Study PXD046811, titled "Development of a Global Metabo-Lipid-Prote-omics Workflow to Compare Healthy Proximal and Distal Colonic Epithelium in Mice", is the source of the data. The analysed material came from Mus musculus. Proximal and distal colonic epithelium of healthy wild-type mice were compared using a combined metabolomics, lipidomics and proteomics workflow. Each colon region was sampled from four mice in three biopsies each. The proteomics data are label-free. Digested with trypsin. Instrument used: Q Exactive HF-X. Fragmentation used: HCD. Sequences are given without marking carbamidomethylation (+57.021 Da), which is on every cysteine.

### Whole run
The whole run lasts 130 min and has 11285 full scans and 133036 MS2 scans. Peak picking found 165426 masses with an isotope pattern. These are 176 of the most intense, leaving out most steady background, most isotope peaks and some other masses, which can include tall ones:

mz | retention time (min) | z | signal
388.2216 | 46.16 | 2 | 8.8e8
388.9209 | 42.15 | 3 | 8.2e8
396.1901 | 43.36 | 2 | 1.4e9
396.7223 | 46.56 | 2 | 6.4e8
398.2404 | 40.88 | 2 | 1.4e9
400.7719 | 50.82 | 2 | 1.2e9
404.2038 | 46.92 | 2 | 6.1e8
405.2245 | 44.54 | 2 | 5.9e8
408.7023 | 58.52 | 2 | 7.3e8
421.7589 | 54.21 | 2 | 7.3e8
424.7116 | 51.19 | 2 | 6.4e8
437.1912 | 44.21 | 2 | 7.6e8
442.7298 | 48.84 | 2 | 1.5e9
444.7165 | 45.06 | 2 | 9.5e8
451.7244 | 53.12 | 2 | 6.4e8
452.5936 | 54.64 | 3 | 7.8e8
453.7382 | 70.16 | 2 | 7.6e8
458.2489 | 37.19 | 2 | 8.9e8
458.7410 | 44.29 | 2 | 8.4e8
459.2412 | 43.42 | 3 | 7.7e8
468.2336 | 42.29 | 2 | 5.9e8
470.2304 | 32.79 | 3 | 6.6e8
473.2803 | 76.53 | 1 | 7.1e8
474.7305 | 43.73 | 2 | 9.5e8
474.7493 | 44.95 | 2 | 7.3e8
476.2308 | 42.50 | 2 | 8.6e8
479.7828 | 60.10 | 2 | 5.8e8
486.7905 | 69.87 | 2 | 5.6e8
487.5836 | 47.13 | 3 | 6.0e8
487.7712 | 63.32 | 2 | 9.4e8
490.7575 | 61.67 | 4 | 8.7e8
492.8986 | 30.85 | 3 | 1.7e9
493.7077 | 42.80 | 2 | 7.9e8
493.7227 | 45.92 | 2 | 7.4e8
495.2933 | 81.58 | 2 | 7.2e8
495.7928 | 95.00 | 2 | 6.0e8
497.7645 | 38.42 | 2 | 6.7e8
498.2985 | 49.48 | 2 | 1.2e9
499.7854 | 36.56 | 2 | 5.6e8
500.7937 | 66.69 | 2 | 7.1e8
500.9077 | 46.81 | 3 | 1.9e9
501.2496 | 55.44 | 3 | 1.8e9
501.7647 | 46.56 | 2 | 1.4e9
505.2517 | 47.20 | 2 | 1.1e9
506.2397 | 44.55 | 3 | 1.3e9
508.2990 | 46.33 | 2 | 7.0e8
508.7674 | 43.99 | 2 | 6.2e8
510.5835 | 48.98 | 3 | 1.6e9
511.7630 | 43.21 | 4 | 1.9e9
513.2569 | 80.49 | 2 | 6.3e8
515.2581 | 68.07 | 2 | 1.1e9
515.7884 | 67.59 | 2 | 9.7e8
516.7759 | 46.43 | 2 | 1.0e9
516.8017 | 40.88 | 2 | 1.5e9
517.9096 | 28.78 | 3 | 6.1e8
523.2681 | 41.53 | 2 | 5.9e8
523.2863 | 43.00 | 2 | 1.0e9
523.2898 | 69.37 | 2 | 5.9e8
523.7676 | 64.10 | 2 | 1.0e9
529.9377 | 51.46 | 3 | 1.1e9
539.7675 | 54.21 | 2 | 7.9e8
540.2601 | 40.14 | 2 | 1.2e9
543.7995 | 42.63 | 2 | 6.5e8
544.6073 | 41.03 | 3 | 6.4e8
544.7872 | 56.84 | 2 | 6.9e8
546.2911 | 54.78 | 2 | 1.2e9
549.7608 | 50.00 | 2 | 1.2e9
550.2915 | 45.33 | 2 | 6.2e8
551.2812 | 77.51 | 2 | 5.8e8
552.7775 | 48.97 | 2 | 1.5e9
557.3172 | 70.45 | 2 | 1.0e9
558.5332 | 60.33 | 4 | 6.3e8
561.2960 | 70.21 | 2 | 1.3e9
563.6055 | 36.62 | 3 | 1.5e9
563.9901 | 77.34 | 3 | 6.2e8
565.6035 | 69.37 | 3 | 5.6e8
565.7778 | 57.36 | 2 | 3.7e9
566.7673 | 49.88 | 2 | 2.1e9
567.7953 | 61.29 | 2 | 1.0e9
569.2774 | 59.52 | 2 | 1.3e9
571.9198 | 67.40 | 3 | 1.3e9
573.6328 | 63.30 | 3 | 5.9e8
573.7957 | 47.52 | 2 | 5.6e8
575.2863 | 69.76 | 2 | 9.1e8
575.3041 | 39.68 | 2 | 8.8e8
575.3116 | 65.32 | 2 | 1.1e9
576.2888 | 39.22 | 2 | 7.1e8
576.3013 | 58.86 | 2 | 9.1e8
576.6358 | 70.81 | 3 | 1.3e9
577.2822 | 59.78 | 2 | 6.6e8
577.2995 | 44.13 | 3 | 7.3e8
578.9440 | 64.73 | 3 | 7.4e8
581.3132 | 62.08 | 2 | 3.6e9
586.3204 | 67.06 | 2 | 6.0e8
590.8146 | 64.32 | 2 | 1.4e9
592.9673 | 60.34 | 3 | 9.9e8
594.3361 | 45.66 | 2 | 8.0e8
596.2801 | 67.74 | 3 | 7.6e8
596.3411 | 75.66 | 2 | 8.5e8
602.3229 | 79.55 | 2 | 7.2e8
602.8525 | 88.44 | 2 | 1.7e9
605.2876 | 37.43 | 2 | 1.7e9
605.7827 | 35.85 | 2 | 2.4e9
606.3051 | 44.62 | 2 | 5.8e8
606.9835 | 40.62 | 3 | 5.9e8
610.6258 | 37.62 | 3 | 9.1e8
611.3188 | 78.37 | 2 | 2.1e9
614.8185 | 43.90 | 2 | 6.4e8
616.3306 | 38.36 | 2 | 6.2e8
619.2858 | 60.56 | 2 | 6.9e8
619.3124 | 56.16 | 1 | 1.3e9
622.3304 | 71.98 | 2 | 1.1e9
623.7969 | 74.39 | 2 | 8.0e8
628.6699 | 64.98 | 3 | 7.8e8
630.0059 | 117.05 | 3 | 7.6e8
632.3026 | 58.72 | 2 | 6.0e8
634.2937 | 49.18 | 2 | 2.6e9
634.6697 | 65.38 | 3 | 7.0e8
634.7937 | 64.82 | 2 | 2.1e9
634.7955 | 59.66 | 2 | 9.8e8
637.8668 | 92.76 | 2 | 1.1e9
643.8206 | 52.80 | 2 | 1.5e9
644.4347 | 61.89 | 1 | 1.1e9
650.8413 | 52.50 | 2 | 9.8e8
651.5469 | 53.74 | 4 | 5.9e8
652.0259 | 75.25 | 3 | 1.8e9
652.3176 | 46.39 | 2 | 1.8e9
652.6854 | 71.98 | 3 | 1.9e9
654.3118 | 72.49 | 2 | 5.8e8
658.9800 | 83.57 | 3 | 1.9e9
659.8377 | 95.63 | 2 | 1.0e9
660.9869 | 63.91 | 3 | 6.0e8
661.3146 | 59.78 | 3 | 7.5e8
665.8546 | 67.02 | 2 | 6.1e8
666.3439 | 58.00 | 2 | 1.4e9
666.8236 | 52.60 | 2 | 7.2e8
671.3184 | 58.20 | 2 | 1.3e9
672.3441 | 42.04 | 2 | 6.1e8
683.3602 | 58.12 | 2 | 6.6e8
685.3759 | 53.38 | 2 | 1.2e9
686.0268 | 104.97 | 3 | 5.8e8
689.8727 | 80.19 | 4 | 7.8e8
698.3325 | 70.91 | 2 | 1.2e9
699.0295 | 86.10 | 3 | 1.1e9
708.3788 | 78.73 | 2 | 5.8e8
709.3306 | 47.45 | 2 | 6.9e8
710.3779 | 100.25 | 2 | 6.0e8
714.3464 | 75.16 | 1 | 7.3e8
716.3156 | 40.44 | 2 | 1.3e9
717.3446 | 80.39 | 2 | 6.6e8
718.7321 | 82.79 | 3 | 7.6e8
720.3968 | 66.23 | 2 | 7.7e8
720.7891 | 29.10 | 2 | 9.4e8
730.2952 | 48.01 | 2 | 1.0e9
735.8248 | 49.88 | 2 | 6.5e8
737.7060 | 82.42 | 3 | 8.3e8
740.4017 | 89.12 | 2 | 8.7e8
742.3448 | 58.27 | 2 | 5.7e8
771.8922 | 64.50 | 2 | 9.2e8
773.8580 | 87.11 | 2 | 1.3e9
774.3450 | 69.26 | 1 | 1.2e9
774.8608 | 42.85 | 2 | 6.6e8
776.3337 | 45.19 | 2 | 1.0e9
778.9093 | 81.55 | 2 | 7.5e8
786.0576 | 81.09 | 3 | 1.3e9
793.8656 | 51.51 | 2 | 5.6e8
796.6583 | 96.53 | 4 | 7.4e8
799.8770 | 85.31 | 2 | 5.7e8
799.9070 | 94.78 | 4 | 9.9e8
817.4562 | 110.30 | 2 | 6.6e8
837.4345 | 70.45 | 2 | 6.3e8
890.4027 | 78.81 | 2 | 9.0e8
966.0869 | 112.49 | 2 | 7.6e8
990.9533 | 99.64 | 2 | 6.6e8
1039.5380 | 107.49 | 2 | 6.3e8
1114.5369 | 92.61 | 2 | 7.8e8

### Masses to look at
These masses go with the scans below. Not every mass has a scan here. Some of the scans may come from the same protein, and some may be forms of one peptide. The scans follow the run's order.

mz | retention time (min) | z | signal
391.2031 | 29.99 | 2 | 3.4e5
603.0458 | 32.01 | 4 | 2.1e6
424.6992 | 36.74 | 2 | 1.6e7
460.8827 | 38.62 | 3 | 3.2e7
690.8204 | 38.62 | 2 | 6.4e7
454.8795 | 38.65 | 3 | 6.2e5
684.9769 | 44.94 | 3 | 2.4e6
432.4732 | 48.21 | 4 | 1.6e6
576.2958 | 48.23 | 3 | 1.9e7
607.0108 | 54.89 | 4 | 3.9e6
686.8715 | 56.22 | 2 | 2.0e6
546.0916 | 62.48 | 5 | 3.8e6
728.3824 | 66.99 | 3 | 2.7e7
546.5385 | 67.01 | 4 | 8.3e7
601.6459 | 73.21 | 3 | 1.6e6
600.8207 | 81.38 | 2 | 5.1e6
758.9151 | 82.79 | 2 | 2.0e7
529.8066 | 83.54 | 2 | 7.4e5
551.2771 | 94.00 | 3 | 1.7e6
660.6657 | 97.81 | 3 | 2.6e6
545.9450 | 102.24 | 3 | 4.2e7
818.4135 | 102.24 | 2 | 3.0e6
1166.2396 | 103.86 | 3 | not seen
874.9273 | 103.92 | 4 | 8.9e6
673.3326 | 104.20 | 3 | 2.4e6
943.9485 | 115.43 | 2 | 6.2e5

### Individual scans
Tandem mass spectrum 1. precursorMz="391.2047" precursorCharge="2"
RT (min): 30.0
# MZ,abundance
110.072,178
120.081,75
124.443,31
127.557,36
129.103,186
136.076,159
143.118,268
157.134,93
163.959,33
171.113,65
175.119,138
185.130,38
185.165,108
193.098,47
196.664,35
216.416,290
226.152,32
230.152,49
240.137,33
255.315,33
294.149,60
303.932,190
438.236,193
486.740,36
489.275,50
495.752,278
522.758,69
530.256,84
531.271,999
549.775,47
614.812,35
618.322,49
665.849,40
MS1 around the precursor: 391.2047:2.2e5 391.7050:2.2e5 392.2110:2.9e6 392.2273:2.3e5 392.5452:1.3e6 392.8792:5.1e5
Putative peptide: unassigned

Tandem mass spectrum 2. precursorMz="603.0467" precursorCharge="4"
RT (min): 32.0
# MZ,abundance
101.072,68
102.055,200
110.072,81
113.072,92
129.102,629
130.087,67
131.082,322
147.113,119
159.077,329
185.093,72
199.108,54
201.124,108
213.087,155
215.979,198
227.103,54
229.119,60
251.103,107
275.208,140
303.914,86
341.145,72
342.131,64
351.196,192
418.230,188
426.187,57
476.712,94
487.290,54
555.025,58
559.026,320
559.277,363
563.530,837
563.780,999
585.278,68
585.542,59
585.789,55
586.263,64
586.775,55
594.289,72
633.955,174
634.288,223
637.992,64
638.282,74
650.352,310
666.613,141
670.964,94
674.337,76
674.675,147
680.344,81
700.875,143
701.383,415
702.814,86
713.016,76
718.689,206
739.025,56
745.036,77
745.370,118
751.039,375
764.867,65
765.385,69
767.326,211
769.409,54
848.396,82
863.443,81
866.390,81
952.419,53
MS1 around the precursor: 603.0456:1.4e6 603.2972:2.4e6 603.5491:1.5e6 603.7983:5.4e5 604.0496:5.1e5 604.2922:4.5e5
Putative peptide: ASPDQNASTHTPQSSAKPSVPSSK (90%)
Source protein: Clathrin interactor 1 (Clint1, Q99KN9)
Marked peaks: 147.113 -> y1, 418.230 -> y4, 701.383 -> y7, 351.196 -> y7^2+, 650.352 -> y13^2+, 700.875 -> y14^2+, 769.409 -> y15^2+, 863.443 -> y17^2+, 680.344 -> y20^3+, 718.689 -> y21^3+, 751.039 -> y22^3+, 563.530 -> y22^4+, 159.077 -> b2, 129.102 -> y1-H2O, 130.087 -> y1-NH3, 702.814 -> b14-H2O^2+, 131.082 -> a2, 341.145 -> int PDQ, 101.072 -> imm(Q), 110.072 -> imm(H), 563.780 -> y22^4+ 13C

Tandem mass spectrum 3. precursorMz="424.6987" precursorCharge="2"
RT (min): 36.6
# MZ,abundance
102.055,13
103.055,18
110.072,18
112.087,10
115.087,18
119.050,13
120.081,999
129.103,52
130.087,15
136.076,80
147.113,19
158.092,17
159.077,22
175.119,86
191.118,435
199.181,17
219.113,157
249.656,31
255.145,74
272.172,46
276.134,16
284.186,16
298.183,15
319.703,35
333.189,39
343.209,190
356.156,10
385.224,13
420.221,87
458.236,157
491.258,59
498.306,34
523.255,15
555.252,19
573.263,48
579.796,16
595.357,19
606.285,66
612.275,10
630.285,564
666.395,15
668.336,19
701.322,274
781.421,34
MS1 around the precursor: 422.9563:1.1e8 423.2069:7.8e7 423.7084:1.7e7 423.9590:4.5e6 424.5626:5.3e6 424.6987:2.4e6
Putative peptide: unknown
A peptide near this m/z would explain some peaks: LLRDPADASGTR, 3+, precursor 424.56. Ions: 175.119 -> y1, 333.189 -> y3, 420.221 -> y4, 491.258 -> y5, 498.306 -> b4, 595.357 -> b5, 606.285 -> y6, 666.395 -> b6, 781.421 -> b7

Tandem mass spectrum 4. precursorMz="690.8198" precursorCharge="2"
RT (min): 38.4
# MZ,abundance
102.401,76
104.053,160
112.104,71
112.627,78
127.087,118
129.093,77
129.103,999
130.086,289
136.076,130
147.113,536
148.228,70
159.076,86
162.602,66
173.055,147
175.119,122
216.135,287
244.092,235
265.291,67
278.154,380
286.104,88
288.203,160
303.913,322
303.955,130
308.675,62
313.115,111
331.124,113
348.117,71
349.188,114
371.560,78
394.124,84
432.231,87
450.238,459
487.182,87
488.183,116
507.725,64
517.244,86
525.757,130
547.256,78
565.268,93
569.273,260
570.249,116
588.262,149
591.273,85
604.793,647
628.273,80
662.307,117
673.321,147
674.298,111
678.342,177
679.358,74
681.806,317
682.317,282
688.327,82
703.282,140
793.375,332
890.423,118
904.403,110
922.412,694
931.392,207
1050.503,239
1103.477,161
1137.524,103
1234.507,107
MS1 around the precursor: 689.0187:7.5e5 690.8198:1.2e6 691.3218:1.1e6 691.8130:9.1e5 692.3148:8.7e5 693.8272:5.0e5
Putative peptide: GDASKEDIDTAMK (99%)
Source protein: Hydroxyacyl-coenzyme A dehydrogenase, mitochondrial (Hadh, Q61425)
Marked peaks: 147.113 -> y1, 278.154 -> y2, 349.188 -> y3, 450.238 -> y4, 565.268 -> y5, 678.342 -> y6, 793.375 -> y7, 922.412 -> y8, 1050.503 -> y9, 525.757 -> y9^2+, 1137.524 -> y10, 569.273 -> y10^2+, 604.793 -> y11^2+, 662.307 -> y12^2+, 173.055 -> b2, 244.092 -> b3, 331.124 -> b4, 588.262 -> b6, 703.282 -> b7, 931.392 -> b9, 1103.477 -> b11, 1234.507 -> b12, 129.103 -> y1-H2O, 130.086 -> y1-NH3, 432.231 -> y4-H2O, 547.256 -> y5-H2O, 904.403 -> y8-H2O, 517.244 -> y9-NH3^2+, 313.115 -> b4-H2O, 570.249 -> b6-H2O, 507.725 -> b10-H2O^2+, 681.806 -> precursor-H2O^2+, 682.317 -> precursor-NH3^2+, 159.076 -> int AS, 216.135 -> int SK, 104.053 -> imm(M)

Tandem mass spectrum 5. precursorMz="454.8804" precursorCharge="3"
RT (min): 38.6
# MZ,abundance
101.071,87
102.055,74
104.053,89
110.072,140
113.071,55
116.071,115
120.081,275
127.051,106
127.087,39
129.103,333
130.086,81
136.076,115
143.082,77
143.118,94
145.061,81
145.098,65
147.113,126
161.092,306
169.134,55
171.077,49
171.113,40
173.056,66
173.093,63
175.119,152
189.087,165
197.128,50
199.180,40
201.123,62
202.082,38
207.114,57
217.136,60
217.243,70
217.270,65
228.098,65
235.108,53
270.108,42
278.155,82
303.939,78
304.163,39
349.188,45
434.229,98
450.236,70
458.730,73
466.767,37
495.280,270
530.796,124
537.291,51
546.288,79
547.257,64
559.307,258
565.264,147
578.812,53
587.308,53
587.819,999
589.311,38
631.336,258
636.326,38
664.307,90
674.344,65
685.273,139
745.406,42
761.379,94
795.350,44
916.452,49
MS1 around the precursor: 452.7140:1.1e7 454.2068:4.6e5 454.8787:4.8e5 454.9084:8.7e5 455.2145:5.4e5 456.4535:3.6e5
Putative peptide: GDAS[Dehydrated]KEDIDTAMK (15%); alternatively GDASKED[Dehydrated]IDTAMK (15%); alternatively GDASKE[Dehydrated]DIDTAMK (10%)
The fragments leave the site open.
Source protein: Hydroxyacyl-coenzyme A dehydrogenase, mitochondrial (Hadh, Q61425), if the peptide is right
Marked peaks, taking the likeliest candidate: 147.113 -> y1, 278.155 -> y2, 349.188 -> y3, 450.236 -> y4, 565.264 -> y5, 173.056 -> b2, 685.273 -> b7, 129.103 -> y1-H2O, 130.086 -> y1-NH3, 547.257 -> y5-H2O, 145.061 -> a2, 102.055 -> imm(E), 104.053 -> imm(M)

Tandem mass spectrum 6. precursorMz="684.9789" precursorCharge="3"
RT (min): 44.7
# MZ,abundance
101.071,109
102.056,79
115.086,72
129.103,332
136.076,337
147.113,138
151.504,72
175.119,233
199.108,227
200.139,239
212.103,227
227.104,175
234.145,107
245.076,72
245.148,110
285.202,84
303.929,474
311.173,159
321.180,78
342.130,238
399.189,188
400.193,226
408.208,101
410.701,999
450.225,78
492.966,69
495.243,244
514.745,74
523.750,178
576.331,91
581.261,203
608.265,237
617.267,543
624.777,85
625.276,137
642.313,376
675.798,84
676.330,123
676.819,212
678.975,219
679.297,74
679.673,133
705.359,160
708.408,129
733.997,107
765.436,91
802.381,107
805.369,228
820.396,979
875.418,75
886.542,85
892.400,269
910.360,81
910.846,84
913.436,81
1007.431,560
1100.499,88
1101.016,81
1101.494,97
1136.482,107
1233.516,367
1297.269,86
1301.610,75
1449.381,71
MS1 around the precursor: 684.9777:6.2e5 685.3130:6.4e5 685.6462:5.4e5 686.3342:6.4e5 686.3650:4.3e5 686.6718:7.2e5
Putative peptide: RKYQEDPEDSYFSSSSK (99%)
Source protein: ADP-ribosylation factor GTPase-activating protein 3 (Arfgap3, Q9D8S3)
Marked peaks: 147.113 -> y1, 234.145 -> y2, 321.180 -> y3, 408.208 -> y4, 495.243 -> y5, 642.313 -> y6, 805.369 -> y7, 892.400 -> y8, 1007.431 -> y9, 1136.482 -> y10, 1233.516 -> y11, 617.267 -> y11^2+, 285.202 -> b2, 576.331 -> b4, 705.359 -> b5, 820.396 -> b6, 410.701 -> b6^2+, 523.750 -> b8^2+, 581.261 -> b9^2+, 624.777 -> b10^2+, 129.103 -> y1-H2O, 625.276 -> y6-NH3, 608.265 -> y11-H2O^2+, 802.381 -> b6-H2O, 450.225 -> b7-H2O^2+, 514.745 -> b8-H2O^2+, 678.975 -> precursor-H2O^3+, 679.297 -> precursor-NH3^3+, 199.108 -> int PE-CO, 227.104 -> int PE, 245.076 -> int ED, 342.130 -> int EDP, 101.071 -> imm(Q), 102.056 -> imm(E), 136.076 -> imm(Y)

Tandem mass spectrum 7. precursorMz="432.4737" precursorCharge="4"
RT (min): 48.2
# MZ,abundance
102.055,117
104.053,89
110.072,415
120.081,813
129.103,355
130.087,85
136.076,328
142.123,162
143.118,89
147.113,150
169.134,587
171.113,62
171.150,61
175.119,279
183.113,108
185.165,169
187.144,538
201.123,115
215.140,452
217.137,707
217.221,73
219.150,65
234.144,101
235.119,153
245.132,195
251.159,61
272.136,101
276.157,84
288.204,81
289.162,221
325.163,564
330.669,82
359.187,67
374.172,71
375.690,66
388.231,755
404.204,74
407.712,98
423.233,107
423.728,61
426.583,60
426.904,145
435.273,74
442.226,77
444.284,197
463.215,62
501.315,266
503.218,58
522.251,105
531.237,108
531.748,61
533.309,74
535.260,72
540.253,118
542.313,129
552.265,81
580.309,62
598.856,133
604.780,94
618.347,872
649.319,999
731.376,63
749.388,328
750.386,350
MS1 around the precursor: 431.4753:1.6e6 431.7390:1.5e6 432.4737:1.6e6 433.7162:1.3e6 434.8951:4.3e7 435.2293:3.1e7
Putative peptide: HPVSCKDTPGFIVNR (99%)
Source protein: Hydroxyacyl-coenzyme A dehydrogenase, mitochondrial (Hadh, Q61425)
Marked peaks: 175.119 -> y1, 289.162 -> y2, 388.231 -> y3, 501.315 -> y4, 251.159 -> y4^2+, 235.119 -> b2, 463.215 -> b8^2+, 540.253 -> b10^2+, 272.136 -> y2-NH3, 604.780 -> b11-H2O^2+, 110.072 -> imm(H), 120.081 -> imm(F)

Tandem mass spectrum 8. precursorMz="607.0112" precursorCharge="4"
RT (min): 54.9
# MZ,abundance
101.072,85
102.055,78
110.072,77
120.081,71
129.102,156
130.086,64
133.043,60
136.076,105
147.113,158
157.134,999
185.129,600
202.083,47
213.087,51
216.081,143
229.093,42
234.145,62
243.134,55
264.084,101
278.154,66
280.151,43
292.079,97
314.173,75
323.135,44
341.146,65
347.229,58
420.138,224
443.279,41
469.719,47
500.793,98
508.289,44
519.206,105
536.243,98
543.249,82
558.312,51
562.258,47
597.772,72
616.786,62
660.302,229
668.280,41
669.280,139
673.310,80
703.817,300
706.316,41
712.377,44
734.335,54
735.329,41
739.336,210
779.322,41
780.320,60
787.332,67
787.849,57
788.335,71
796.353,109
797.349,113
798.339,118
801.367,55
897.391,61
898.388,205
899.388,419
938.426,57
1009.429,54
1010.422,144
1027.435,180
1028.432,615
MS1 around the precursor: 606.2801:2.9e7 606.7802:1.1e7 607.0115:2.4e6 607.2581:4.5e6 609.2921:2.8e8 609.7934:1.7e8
Putative peptide: CMQVGGNSNASSFFHQHGCATK (99%)
Source protein: ADP-ribosylation factor GTPase-activating protein 3 (Arfgap3, Q9D8S3)
Marked peaks: 147.113 -> y1, 673.310 -> y6, 801.367 -> y7, 938.426 -> y8, 469.719 -> y8^2+, 543.249 -> y9^2+, 616.786 -> y10^2+, 660.302 -> y11^2+, 703.817 -> y12^2+, 739.336 -> y13^2+, 796.353 -> y14^2+, 292.079 -> b2, 420.138 -> b3, 519.206 -> b4, 129.102 -> y1-H2O, 130.086 -> y1-NH3, 787.849 -> y14-NH3^2+, 133.043 -> a1, 264.084 -> a2, 229.093 -> int GGN, 101.072 -> imm(Q), 110.072 -> imm(H), 120.081 -> imm(F)

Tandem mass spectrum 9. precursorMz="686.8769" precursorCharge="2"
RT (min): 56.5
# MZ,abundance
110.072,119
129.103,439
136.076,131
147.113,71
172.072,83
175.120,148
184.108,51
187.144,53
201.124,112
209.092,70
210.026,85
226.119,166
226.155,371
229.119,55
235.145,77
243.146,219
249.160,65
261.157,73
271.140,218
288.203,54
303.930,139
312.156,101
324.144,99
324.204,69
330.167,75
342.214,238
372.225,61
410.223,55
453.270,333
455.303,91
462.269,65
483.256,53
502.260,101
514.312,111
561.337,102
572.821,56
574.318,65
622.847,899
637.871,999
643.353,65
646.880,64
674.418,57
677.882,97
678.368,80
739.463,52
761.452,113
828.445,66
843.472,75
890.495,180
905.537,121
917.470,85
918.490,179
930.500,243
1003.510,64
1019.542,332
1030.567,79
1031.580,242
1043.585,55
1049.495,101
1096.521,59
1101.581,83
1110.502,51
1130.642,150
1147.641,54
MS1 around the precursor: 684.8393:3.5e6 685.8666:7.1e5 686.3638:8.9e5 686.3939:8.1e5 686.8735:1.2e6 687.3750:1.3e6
Putative peptide: GAPKEESIVSSLR (99%)
Source protein: ADP-ribosylation factor GTPase-activating protein 3 (Arfgap3, Q9D8S3)
Marked peaks: 175.120 -> y1, 288.203 -> y2, 462.269 -> y4, 561.337 -> y5, 674.418 -> y6, 761.452 -> y7, 890.495 -> y8, 1019.542 -> y9, 1147.641 -> y10, 574.318 -> y10^2+, 622.847 -> y11^2+, 226.119 -> b3, 483.256 -> b5, 372.225 -> y7-H2O^2+, 678.368 -> precursor-NH3^2+, 312.156 -> int ESI-H2O, 330.167 -> int ESI

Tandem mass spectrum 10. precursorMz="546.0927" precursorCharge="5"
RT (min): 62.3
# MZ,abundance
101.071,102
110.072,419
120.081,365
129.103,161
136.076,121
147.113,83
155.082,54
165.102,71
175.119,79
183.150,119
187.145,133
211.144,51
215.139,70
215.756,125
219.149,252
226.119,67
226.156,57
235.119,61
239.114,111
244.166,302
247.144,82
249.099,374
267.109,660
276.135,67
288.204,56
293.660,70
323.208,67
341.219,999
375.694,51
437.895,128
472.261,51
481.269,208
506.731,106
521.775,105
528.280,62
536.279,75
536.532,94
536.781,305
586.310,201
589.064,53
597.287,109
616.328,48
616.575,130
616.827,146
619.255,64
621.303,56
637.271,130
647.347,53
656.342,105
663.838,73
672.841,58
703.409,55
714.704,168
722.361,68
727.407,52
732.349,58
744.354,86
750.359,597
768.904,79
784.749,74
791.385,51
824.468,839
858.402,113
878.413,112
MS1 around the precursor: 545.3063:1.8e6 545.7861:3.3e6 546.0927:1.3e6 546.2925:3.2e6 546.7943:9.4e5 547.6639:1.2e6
Putative peptide: VFQPLPHENKPLTLSSYQTNKER (90%)
Source protein: Cystatin-B (Cstb, Q62426)
Marked peaks: 175.119 -> y1, 647.347 -> y5, 663.838 -> y11^2+, 768.904 -> y13^2+, 714.704 -> y18^3+, 784.749 -> y20^3+, 247.144 -> b2, 219.149 -> a2, 101.071 -> imm(Q), 110.072 -> imm(H), 120.081 -> imm(F), 136.076 -> imm(Y)

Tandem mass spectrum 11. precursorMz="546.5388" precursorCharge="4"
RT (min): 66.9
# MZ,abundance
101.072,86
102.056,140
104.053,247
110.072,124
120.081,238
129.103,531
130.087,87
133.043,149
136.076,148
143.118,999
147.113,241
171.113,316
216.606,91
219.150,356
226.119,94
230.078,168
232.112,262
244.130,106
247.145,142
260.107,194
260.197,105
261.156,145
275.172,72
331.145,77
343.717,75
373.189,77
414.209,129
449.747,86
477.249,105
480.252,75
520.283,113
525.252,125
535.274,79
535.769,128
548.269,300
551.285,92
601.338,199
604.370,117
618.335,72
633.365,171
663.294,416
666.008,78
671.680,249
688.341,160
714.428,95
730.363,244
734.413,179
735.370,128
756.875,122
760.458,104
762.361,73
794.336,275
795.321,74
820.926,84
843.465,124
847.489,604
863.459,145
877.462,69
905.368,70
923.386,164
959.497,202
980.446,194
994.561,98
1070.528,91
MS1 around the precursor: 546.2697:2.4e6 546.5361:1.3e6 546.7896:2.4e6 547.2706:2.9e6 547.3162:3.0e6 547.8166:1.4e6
Putative peptide: AVCVLKGDGPVQGTIHFEQK (99%)
Source protein: Superoxide dismutase [Cu-Zn] (Sod1, P08228)
Marked peaks: 147.113 -> y1, 275.172 -> y2, 551.285 -> y4, 688.341 -> y5, 959.497 -> y8, 480.252 -> y8^2+, 756.875 -> y14^2+, 820.926 -> y15^2+, 877.462 -> y16^2+, 618.335 -> y17^3+, 671.680 -> y18^3+, 171.113 -> b2, 331.145 -> b3, 129.103 -> y1-H2O, 130.087 -> y1-NH3, 1070.528 -> y9-NH3, 535.274 -> y9-H2O^2+, 535.769 -> y9-NH3^2+, 143.118 -> a2, 230.078 -> int GDG, 373.189 -> int CVL, 101.072 -> imm(Q), 102.056 -> imm(E), 110.072 -> imm(H), 120.081 -> imm(F), 133.043 -> imm(C(cam))
Likely interfering peptide: IDKLMIEMDGTENK, 3+, precursor 546.27. Ions: 261.156 -> y2, 548.269 -> y5, 601.338 -> b5, 663.294 -> y6, 714.428 -> b6, 794.336 -> y7, 843.465 -> b7

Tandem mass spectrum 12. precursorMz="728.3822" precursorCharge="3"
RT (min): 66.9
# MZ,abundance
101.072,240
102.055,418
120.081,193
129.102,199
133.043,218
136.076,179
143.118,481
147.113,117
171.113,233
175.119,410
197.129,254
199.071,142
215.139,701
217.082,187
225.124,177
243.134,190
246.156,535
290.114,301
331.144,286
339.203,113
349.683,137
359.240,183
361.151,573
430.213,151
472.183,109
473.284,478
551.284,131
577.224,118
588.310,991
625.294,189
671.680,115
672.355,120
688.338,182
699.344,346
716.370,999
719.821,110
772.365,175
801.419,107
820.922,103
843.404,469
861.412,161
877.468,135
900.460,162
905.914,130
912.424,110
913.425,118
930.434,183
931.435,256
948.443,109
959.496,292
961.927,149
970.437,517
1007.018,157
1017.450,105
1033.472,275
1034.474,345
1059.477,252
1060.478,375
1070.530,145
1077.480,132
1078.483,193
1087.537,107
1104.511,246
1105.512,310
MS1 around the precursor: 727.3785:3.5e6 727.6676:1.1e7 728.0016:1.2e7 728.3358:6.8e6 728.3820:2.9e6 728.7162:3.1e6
Same neutral mass as scan 11, in a different charge state and at about the same time. Shared peaks include that scan's b3, y1, y4, y5, y8, y15^2+, y16^2+ and y18^3+.
Putative peptide: AVCVLKGDGPVQGTIHFEQK (99%)
Source protein: Superoxide dismutase [Cu-Zn] (Sod1, P08228)
Marked peaks: 147.113 -> y1, 551.284 -> y4, 688.338 -> y5, 801.419 -> y6, 959.496 -> y8, 820.922 -> y15^2+, 877.468 -> y16^2+, 1007.018 -> y18^2+, 671.680 -> y18^3+, 171.113 -> b2, 331.144 -> b3, 430.213 -> b4, 900.460 -> b9, 129.102 -> y1-H2O, 1070.530 -> y9-NH3, 143.118 -> a2, 101.072 -> imm(Q), 102.055 -> imm(E), 120.081 -> imm(F), 133.043 -> imm(C(cam))

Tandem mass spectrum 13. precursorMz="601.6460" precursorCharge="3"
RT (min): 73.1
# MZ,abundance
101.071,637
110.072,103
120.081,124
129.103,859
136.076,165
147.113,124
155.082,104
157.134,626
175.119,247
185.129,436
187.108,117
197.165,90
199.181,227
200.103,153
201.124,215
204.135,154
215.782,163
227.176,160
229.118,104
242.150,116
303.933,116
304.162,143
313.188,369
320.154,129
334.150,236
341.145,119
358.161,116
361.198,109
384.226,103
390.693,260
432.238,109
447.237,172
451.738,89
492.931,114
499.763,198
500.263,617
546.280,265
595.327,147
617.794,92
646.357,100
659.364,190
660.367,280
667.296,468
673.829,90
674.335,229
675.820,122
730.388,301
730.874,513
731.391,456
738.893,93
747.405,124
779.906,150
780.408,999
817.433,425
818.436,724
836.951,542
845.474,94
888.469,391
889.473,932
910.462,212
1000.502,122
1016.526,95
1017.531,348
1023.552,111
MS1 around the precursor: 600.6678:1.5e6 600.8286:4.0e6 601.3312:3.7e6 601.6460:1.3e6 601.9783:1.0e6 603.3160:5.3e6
Putative peptide: [Gln->pyro-Glu]-QRFDHILYTGNTAVGK (90%)
Source protein: Aldehyde dehydrogenase family 3 member A2 (Aldh3a2, P47740)
Marked peaks: 147.113 -> y1, 204.135 -> y2, 646.357 -> y7, 747.405 -> y8, 910.462 -> y9, 1023.552 -> y10, 667.296 -> b5, 334.150 -> b5^2+, 390.693 -> b6^2+, 447.237 -> b7^2+, 129.103 -> y1-H2O, 187.108 -> y2-NH3, 101.071 -> imm(Q), 110.072 -> imm(H), 120.081 -> imm(F), 136.076 -> imm(Y)
Likely interfering peptide: ALQASALNAWR, 2+, precursor 600.83. Ions: 175.119 -> y1, 185.129 -> b2, 313.188 -> b3, 361.198 -> y2, 384.226 -> b4, 432.238 -> y3, 546.280 -> y4, 659.364 -> y5, 817.433 -> y7, 888.469 -> y8, 1016.526 -> y9

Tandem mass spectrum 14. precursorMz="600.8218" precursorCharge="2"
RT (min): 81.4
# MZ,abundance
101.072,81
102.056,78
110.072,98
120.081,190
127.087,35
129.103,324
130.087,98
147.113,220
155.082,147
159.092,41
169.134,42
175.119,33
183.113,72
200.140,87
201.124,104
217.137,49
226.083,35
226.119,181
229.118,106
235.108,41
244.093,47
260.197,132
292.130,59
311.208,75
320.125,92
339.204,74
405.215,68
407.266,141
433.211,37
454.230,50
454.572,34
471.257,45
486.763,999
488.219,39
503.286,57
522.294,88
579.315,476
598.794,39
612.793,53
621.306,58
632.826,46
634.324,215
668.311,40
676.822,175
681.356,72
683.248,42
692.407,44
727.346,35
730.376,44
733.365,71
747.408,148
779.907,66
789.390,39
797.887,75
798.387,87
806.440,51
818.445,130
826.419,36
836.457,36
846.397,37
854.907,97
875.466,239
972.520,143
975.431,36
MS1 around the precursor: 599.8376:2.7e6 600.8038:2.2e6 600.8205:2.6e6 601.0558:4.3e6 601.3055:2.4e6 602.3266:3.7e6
Putative peptide: LDPGAIMEQVK (99%)
Source protein: Mitochondrial import inner membrane translocase subunit Tim13 (Timm13, P62075)
Marked peaks: 147.113 -> y1, 503.286 -> y4, 634.324 -> y5, 747.408 -> y6, 818.445 -> y7, 875.466 -> y8, 972.520 -> y9, 486.763 -> y9^2+, 229.118 -> b2, 454.230 -> b5, 129.103 -> y1-H2O, 130.087 -> y1-NH3, 730.376 -> y6-NH3, 201.124 -> a2, 226.119 -> int PGA, 339.204 -> int PGAI, 488.219 -> int MEQV, 101.072 -> imm(Q), 102.056 -> imm(E)

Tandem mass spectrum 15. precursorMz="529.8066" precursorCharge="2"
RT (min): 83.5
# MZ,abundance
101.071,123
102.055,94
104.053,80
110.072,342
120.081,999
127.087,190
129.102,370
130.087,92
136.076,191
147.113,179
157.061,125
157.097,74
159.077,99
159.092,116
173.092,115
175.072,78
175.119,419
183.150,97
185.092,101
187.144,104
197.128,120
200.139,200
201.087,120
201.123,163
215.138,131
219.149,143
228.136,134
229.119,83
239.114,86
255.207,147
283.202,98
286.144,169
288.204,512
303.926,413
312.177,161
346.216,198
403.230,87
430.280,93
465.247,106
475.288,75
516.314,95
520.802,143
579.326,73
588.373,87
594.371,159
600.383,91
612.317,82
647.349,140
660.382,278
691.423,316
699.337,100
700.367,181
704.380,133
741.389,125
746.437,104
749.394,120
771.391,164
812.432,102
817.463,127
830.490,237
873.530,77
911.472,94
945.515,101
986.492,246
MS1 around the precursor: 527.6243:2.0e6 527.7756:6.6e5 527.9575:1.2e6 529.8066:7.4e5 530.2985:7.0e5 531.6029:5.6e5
Putative peptide: LDGLMVVGVR (99%)
Source protein: Disco-interacting protein 2 homolog A (Dip2a, Q8BWT5)
Marked peaks: 175.119 -> y1, 430.280 -> y4, 660.382 -> y6, 830.490 -> y8, 945.515 -> y9, 229.119 -> b2, 286.144 -> b3, 201.123 -> a2, 520.802 -> precursor-H2O^2+, 104.053 -> imm(M)

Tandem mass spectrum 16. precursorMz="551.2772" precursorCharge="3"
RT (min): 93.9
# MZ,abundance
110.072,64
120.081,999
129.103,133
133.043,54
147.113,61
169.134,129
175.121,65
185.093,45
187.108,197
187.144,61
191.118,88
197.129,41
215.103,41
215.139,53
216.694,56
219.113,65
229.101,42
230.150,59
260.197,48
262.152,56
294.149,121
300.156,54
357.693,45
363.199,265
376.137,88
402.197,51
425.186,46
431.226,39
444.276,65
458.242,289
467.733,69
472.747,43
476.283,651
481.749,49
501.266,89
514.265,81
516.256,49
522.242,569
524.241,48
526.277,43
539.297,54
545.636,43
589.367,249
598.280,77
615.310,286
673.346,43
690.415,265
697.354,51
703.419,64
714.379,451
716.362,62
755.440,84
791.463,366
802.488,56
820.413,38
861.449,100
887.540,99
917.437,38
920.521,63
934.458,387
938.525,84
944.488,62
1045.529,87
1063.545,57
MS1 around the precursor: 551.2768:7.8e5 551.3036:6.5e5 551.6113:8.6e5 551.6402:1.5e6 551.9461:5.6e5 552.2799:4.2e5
Putative peptide: FAGLHFFNPVPMM[Oxidation]K (95%)
Source protein: Hydroxyacyl-coenzyme A dehydrogenase, mitochondrial (Hadh, Q61425)
Marked peaks: 147.113 -> y1, 294.149 -> y2, 425.186 -> y3, 522.242 -> y4, 219.113 -> b2, 526.277 -> b5, 673.346 -> b6, 820.413 -> b7, 934.458 -> b8, 467.733 -> b8^2+, 516.256 -> b9^2+, 129.103 -> y1-H2O, 230.150 -> y2-CH4SO, 458.242 -> y4-CH4SO, 917.437 -> b8-NH3, 191.118 -> a2, 376.137 -> int PMM[Oxidation], 110.072 -> imm(H), 120.081 -> imm(F)
Likely interfering peptide: KGTDVNVFTTILTSR, 3+, precursor 551.31. Ions: 175.121 -> y1, 262.152 -> y2, 363.199 -> y3, 402.197 -> b4, 476.283 -> y4, 501.266 -> b5, 589.367 -> y5, 615.310 -> b6, 690.415 -> y6, 714.379 -> b7, 791.463 -> y7, 861.449 -> b8, 938.525 -> y8, 1063.545 -> b10

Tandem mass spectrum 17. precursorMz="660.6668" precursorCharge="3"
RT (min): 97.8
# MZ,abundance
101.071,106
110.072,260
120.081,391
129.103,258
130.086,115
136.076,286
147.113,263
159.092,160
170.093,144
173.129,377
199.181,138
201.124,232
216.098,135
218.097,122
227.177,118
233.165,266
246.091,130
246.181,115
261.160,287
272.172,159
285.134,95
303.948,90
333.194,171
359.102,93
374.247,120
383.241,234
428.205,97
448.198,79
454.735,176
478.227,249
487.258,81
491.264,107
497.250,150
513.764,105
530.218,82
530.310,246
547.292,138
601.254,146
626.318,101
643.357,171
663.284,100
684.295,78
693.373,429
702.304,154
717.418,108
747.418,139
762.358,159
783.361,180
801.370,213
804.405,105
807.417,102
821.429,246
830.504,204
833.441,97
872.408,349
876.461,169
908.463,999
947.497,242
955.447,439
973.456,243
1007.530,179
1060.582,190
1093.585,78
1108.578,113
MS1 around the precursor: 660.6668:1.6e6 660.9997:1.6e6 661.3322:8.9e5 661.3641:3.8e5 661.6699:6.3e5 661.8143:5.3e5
Putative peptide: NMFHATVATVSQYFHVK (99%)
Source protein: Interferon-activable protein 211 (Ifi211, P0DOV1) (or a close relative)
Marked peaks: 147.113 -> y1, 246.181 -> y2, 383.241 -> y3, 530.310 -> y4, 693.373 -> y5, 821.429 -> y6, 908.463 -> y7, 454.735 -> y7^2+, 1007.530 -> y8, 1108.578 -> y9, 246.091 -> b2, 530.218 -> b4, 601.254 -> b5, 702.304 -> b6, 801.370 -> b7, 872.408 -> b8, 973.456 -> b9, 129.103 -> y1-H2O, 130.086 -> y1-NH3, 804.405 -> y6-NH3, 684.295 -> b6-H2O, 783.361 -> b7-H2O, 955.447 -> b9-H2O, 478.227 -> b9-H2O^2+, 218.097 -> a2, 173.129 -> int TV-CO, 201.124 -> int TV, 216.098 -> int SQ, 285.134 -> int FH, 448.198 -> int YFH, 101.071 -> imm(Q), 110.072 -> imm(H), 120.081 -> imm(F), 136.076 -> imm(Y)

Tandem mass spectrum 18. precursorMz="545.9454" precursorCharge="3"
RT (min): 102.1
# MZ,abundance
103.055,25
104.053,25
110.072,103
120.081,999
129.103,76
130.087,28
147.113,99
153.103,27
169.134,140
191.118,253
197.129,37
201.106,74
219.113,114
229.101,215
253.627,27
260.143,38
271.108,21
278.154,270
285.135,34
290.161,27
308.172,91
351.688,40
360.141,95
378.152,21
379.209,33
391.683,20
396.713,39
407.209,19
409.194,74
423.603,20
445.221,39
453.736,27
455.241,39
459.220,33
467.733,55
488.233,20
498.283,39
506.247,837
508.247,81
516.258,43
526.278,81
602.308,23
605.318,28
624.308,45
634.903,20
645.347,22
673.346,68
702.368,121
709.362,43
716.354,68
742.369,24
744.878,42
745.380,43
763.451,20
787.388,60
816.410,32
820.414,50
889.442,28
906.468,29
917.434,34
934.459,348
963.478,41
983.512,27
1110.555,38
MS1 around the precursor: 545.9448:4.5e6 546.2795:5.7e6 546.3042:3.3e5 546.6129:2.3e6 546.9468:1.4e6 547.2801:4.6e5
Relative to scan 16, the neutral mass is about 16.00 Da lighter. Shared peaks include that scan's b2, b5, b6, b7, b8, b8^2+, b9^2+ and y1. Moved by the same mass: scan 16's y2 to 278.154, y3 to 409.194, y4 to 506.247.
Putative peptide: FAGLHFFNPVPMMK (99%)
Source protein: Hydroxyacyl-coenzyme A dehydrogenase, mitochondrial (Hadh, Q61425)
Marked peaks: 147.113 -> y1, 278.154 -> y2, 409.194 -> y3, 506.247 -> y4, 253.627 -> y4^2+, 605.318 -> y5, 702.368 -> y6, 351.688 -> y6^2+, 816.410 -> y7, 963.478 -> y8, 1110.555 -> y9, 624.308 -> y10^2+, 709.362 -> y12^2+, 744.878 -> y13^2+, 219.113 -> b2, 526.278 -> b5, 673.346 -> b6, 820.414 -> b7, 934.459 -> b8, 467.733 -> b8^2+, 516.258 -> b9^2+, 129.103 -> y1-H2O, 130.087 -> y1-NH3, 260.143 -> y2-H2O, 917.434 -> b8-NH3, 459.220 -> b8-NH3^2+, 191.118 -> a2, 498.283 -> a5, 645.347 -> a6, 906.468 -> a8, 169.134 -> int PV-CO, 197.129 -> int PV, 201.106 -> int PM-CO, 229.101 -> int PM, 285.135 -> int HF, 308.172 -> int GLH, 360.141 -> int PMM, 379.209 -> int AGLH, 455.241 -> int GLHF, 104.053 -> imm(M), 110.072 -> imm(H), 120.081 -> imm(F), 745.380 -> y13^2+ 13C

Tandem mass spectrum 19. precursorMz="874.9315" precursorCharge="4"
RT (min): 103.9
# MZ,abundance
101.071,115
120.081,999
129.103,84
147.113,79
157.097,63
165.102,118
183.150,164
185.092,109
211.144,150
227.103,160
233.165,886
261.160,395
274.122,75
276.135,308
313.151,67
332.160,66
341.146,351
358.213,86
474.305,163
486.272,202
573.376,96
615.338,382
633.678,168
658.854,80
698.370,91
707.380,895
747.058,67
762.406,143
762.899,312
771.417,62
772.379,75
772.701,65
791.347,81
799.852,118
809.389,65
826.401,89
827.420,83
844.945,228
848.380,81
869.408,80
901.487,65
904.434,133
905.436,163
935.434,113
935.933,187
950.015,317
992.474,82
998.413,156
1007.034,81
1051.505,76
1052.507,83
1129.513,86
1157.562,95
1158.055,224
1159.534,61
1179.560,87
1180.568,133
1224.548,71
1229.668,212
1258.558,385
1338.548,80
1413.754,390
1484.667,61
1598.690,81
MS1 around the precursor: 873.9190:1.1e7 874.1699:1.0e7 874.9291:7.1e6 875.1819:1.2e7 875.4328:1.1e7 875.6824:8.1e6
Putative peptide: FILDGWHEMEPENPLFQPSPSMNNLVAQKK (90%)
Source protein: Hydroxyacyl-coenzyme A dehydrogenase, mitochondrial (Hadh, Q61425)
Marked peaks: 147.113 -> y1, 474.305 -> y4, 573.376 -> y5, 1229.668 -> y11, 615.338 -> y11^2+, 658.854 -> y12^2+, 1413.754 -> y13, 707.380 -> y13^2+, 771.417 -> y14^2+, 844.945 -> y15^2+, 901.487 -> y16^2+, 950.015 -> y17^2+, 633.678 -> y17^3+, 1007.034 -> y18^2+, 747.058 -> y20^3+, 261.160 -> b2, 1129.513 -> b9, 1258.558 -> b10, 1484.667 -> b12, 1598.690 -> b13, 799.852 -> b13^2+, 848.380 -> b14^2+, 129.103 -> y1-H2O, 698.370 -> y13-H2O^2+, 762.406 -> y14-H2O^2+, 762.899 -> y14-NH3^2+, 233.165 -> a2, 157.097 -> int PS-CO, 183.150 -> int PL-CO, 185.092 -> int PS, 211.144 -> int PL, 227.103 -> int EP, 276.135 -> int FQ, 313.151 -> int QPS, 341.146 -> int PEN, 358.213 -> int PLF, 486.272 -> int PLFQ, 101.071 -> imm(Q), 120.081 -> imm(F)

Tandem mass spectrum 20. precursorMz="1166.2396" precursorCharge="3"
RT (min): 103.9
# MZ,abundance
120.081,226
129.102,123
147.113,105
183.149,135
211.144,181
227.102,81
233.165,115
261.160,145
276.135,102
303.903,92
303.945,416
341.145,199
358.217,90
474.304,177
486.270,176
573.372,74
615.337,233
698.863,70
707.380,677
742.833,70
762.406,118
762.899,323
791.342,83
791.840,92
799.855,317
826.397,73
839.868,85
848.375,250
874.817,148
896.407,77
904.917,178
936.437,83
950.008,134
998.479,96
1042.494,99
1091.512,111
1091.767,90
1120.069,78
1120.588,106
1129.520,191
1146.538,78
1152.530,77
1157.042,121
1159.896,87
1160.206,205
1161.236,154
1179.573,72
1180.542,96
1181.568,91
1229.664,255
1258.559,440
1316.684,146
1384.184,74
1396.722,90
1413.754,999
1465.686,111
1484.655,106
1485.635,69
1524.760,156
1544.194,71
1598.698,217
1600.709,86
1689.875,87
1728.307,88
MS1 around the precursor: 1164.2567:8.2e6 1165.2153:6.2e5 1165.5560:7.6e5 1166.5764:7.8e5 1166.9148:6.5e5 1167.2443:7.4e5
Same neutral mass as scan 19, at another charge and at about the same time. Shared peaks include that scan's y1, y4, y5, y11, y11^2+, y13, y13^2+ and y17^2+.
Putative peptide: FILDGWHEMEPENPLFQPSPSMNNLVAQKK (90%)
Source protein: Hydroxyacyl-coenzyme A dehydrogenase, mitochondrial (Hadh, Q61425)
Marked peaks: 147.113 -> y1, 474.304 -> y4, 573.372 -> y5, 1229.664 -> y11, 615.337 -> y11^2+, 1316.684 -> y12, 1413.754 -> y13, 707.380 -> y13^2+, 950.008 -> y17^2+, 1120.069 -> y20^2+, 261.160 -> b2, 998.479 -> b8, 1129.520 -> b9, 1258.559 -> b10, 1484.655 -> b12, 742.833 -> b12^2+, 1598.698 -> b13, 799.855 -> b13^2+, 848.375 -> b14^2+, 904.917 -> b15^2+, 1042.494 -> b17^2+, 129.102 -> y1-H2O, 1396.722 -> y13-NH3, 698.863 -> y13-NH3^2+, 762.406 -> y14-H2O^2+, 762.899 -> y14-NH3^2+, 791.342 -> b13-NH3^2+, 839.868 -> b14-NH3^2+, 896.407 -> b15-NH3^2+, 233.165 -> a2, 183.149 -> int PL-CO, 211.144 -> int PL, 227.102 -> int EP, 276.135 -> int FQ, 341.145 -> int PEN, 486.270 -> int PLFQ, 120.081 -> imm(F), 791.840 -> b13-NH3^2+ 13C

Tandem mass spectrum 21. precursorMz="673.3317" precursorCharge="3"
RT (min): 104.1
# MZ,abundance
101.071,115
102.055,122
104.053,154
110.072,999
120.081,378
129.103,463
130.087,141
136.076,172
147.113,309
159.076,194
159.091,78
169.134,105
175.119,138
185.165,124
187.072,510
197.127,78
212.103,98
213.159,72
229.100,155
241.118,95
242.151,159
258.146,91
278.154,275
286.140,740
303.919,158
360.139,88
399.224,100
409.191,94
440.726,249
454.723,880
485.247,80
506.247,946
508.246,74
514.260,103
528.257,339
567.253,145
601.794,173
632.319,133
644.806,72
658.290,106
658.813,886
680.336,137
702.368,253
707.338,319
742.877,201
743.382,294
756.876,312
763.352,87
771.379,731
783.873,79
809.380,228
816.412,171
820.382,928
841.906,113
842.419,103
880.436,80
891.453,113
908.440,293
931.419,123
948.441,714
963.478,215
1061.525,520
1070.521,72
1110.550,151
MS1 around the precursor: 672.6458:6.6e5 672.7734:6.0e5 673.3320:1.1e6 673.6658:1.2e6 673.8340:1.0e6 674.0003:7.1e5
Compared with scan 18, this peptide measures about 382.16 Da heavier. Recurring here: scan 18's y1, y2, y3, y4, y6, y7, y8 and y9. Moved by the same mass, divided by the ion's charge: scan 18's b5 to 908.440 (b8 here), b8^2+ to 658.813 (b11^2+ here), b9^2+ to 707.338 (b12^2+ here).
Putative peptide: [Gln->pyro-Glu]-QDRFAGLHFFNPVPMMK (99%)
Source protein: Hydroxyacyl-coenzyme A dehydrogenase, mitochondrial (Hadh, Q61425)
Marked peaks: 147.113 -> y1, 278.154 -> y2, 409.191 -> y3, 506.247 -> y4, 702.368 -> y6, 816.412 -> y7, 963.478 -> y8, 1110.550 -> y9, 658.290 -> b6, 771.379 -> b7, 908.440 -> b8, 454.723 -> b8^2+, 528.257 -> b9^2+, 601.794 -> b10^2+, 658.813 -> b11^2+, 707.338 -> b12^2+, 756.876 -> b13^2+, 129.103 -> y1-H2O, 130.087 -> y1-NH3, 743.382 -> a7, 169.134 -> int PV-CO, 197.127 -> int PV, 212.103 -> int NP, 229.100 -> int PM, 242.151 -> int AGL, 360.139 -> int PMM, 101.071 -> imm(Q), 104.053 -> imm(M), 110.072 -> imm(H), 120.081 -> imm(F)
Likely interfering peptide: DAVLQGMFYFR, 2+, precursor 673.83. Ions: 175.119 -> y1, 187.072 -> b2, 286.140 -> b3, 399.224 -> b4, 632.319 -> y4, 820.382 -> y6, 948.441 -> y7, 1061.525 -> y8

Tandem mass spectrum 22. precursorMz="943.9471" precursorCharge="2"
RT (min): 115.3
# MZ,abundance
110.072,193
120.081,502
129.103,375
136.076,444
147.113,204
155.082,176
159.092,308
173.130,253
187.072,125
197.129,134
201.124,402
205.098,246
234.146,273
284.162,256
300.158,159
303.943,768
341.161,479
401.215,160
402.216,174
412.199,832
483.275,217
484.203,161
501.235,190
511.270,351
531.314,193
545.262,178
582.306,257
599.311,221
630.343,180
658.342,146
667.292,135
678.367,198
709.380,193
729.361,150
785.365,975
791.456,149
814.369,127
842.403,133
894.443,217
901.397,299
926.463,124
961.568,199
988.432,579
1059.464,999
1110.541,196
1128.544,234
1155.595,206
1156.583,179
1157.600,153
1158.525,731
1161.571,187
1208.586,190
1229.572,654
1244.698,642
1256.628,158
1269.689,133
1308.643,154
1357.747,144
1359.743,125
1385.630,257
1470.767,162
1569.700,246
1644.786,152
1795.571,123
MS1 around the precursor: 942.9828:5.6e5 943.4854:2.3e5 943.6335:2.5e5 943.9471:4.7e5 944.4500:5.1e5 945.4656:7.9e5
Putative peptide: FGLPGWAVASSFGNMMSK (99%)
Source protein: Pantothenate kinase 2, mitochondrial (Pank2, Q7M753)
Marked peaks: 147.113 -> y1, 234.146 -> y2, 667.292 -> y6, 814.369 -> y7, 901.397 -> y8, 988.432 -> y9, 1059.464 -> y10, 1158.525 -> y11, 1229.572 -> y12, 785.365 -> y15^2+, 205.098 -> b2, 658.342 -> b6, 129.103 -> y1-H2O, 630.343 -> a6, 341.161 -> int PGW, 412.199 -> int PGWA, 511.270 -> int PGWAV, 582.306 -> int PGWAVA, 120.081 -> imm(F), 159.092 -> imm(W)

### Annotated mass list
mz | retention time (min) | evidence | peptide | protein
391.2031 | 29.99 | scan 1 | not assigned | -
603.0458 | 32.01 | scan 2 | ASPDQNASTHTPQSSAKPSVPSSK | Clint1
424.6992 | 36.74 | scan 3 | not assigned | -
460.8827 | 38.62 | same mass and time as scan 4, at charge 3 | GDASKEDIDTAMK | Hadh
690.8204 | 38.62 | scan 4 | GDASKEDIDTAMK | Hadh
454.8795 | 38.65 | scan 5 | GDAS[Dehydrated]KEDIDTAMK (only a guess) | Hadh, if the peptide is right
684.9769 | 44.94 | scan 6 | RKYQEDPEDSYFSSSSK | Arfgap3
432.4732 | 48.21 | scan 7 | HPVSCKDTPGFIVNR | Hadh
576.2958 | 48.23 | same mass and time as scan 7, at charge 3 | HPVSCKDTPGFIVNR | Hadh
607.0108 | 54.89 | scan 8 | CMQVGGNSNASSFFHQHGCATK | Arfgap3
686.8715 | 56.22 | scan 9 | GAPKEESIVSSLR | Arfgap3
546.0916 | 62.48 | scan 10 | VFQPLPHENKPLTLSSYQTNKER | Cstb
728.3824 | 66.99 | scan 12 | AVCVLKGDGPVQGTIHFEQK | Sod1
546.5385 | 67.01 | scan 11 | AVCVLKGDGPVQGTIHFEQK | Sod1
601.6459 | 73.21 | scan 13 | [Gln->pyro-Glu]-QRFDHILYTGNTAVGK | Aldh3a2
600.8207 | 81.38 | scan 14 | LDPGAIMEQVK | Timm13
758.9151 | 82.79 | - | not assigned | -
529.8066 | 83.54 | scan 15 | LDGLMVVGVR | Dip2a
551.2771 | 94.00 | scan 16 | FAGLHFFNPVPMM[Oxidation]K | Hadh
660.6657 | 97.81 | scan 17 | NMFHATVATVSQYFHVK | Ifi211 (or a close relative)
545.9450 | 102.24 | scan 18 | FAGLHFFNPVPMMK | Hadh
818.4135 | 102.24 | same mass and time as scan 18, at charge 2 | FAGLHFFNPVPMMK | Hadh
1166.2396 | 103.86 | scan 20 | FILDGWHEMEPENPLFQPSPSMNNLVAQKK | Hadh
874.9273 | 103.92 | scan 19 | FILDGWHEMEPENPLFQPSPSMNNLVAQKK | Hadh
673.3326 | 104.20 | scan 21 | [Gln->pyro-Glu]-QDRFAGLHFFNPVPMMK | Hadh
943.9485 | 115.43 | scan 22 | FGLPGWAVASSFGNMMSK | Pank2

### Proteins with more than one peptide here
- Scans 4, 7, 16, 18, 19, 20 and 21: 5 peptides of Hydroxyacyl-coenzyme A dehydrogenase, mitochondrial (Hadh, Q61425). These scans cover residues 163-179, 207-221, 237-249 and 272-301 of its 314 residues. Scan 5 may belong here too.
- Scans 6, 8 and 9: 3 peptides of ADP-ribosylation factor GTPase-activating protein 3 (Arfgap3, Q9D8S3). These scans cover residues 78-99, 264-276 and 339-355 of its 523 residues.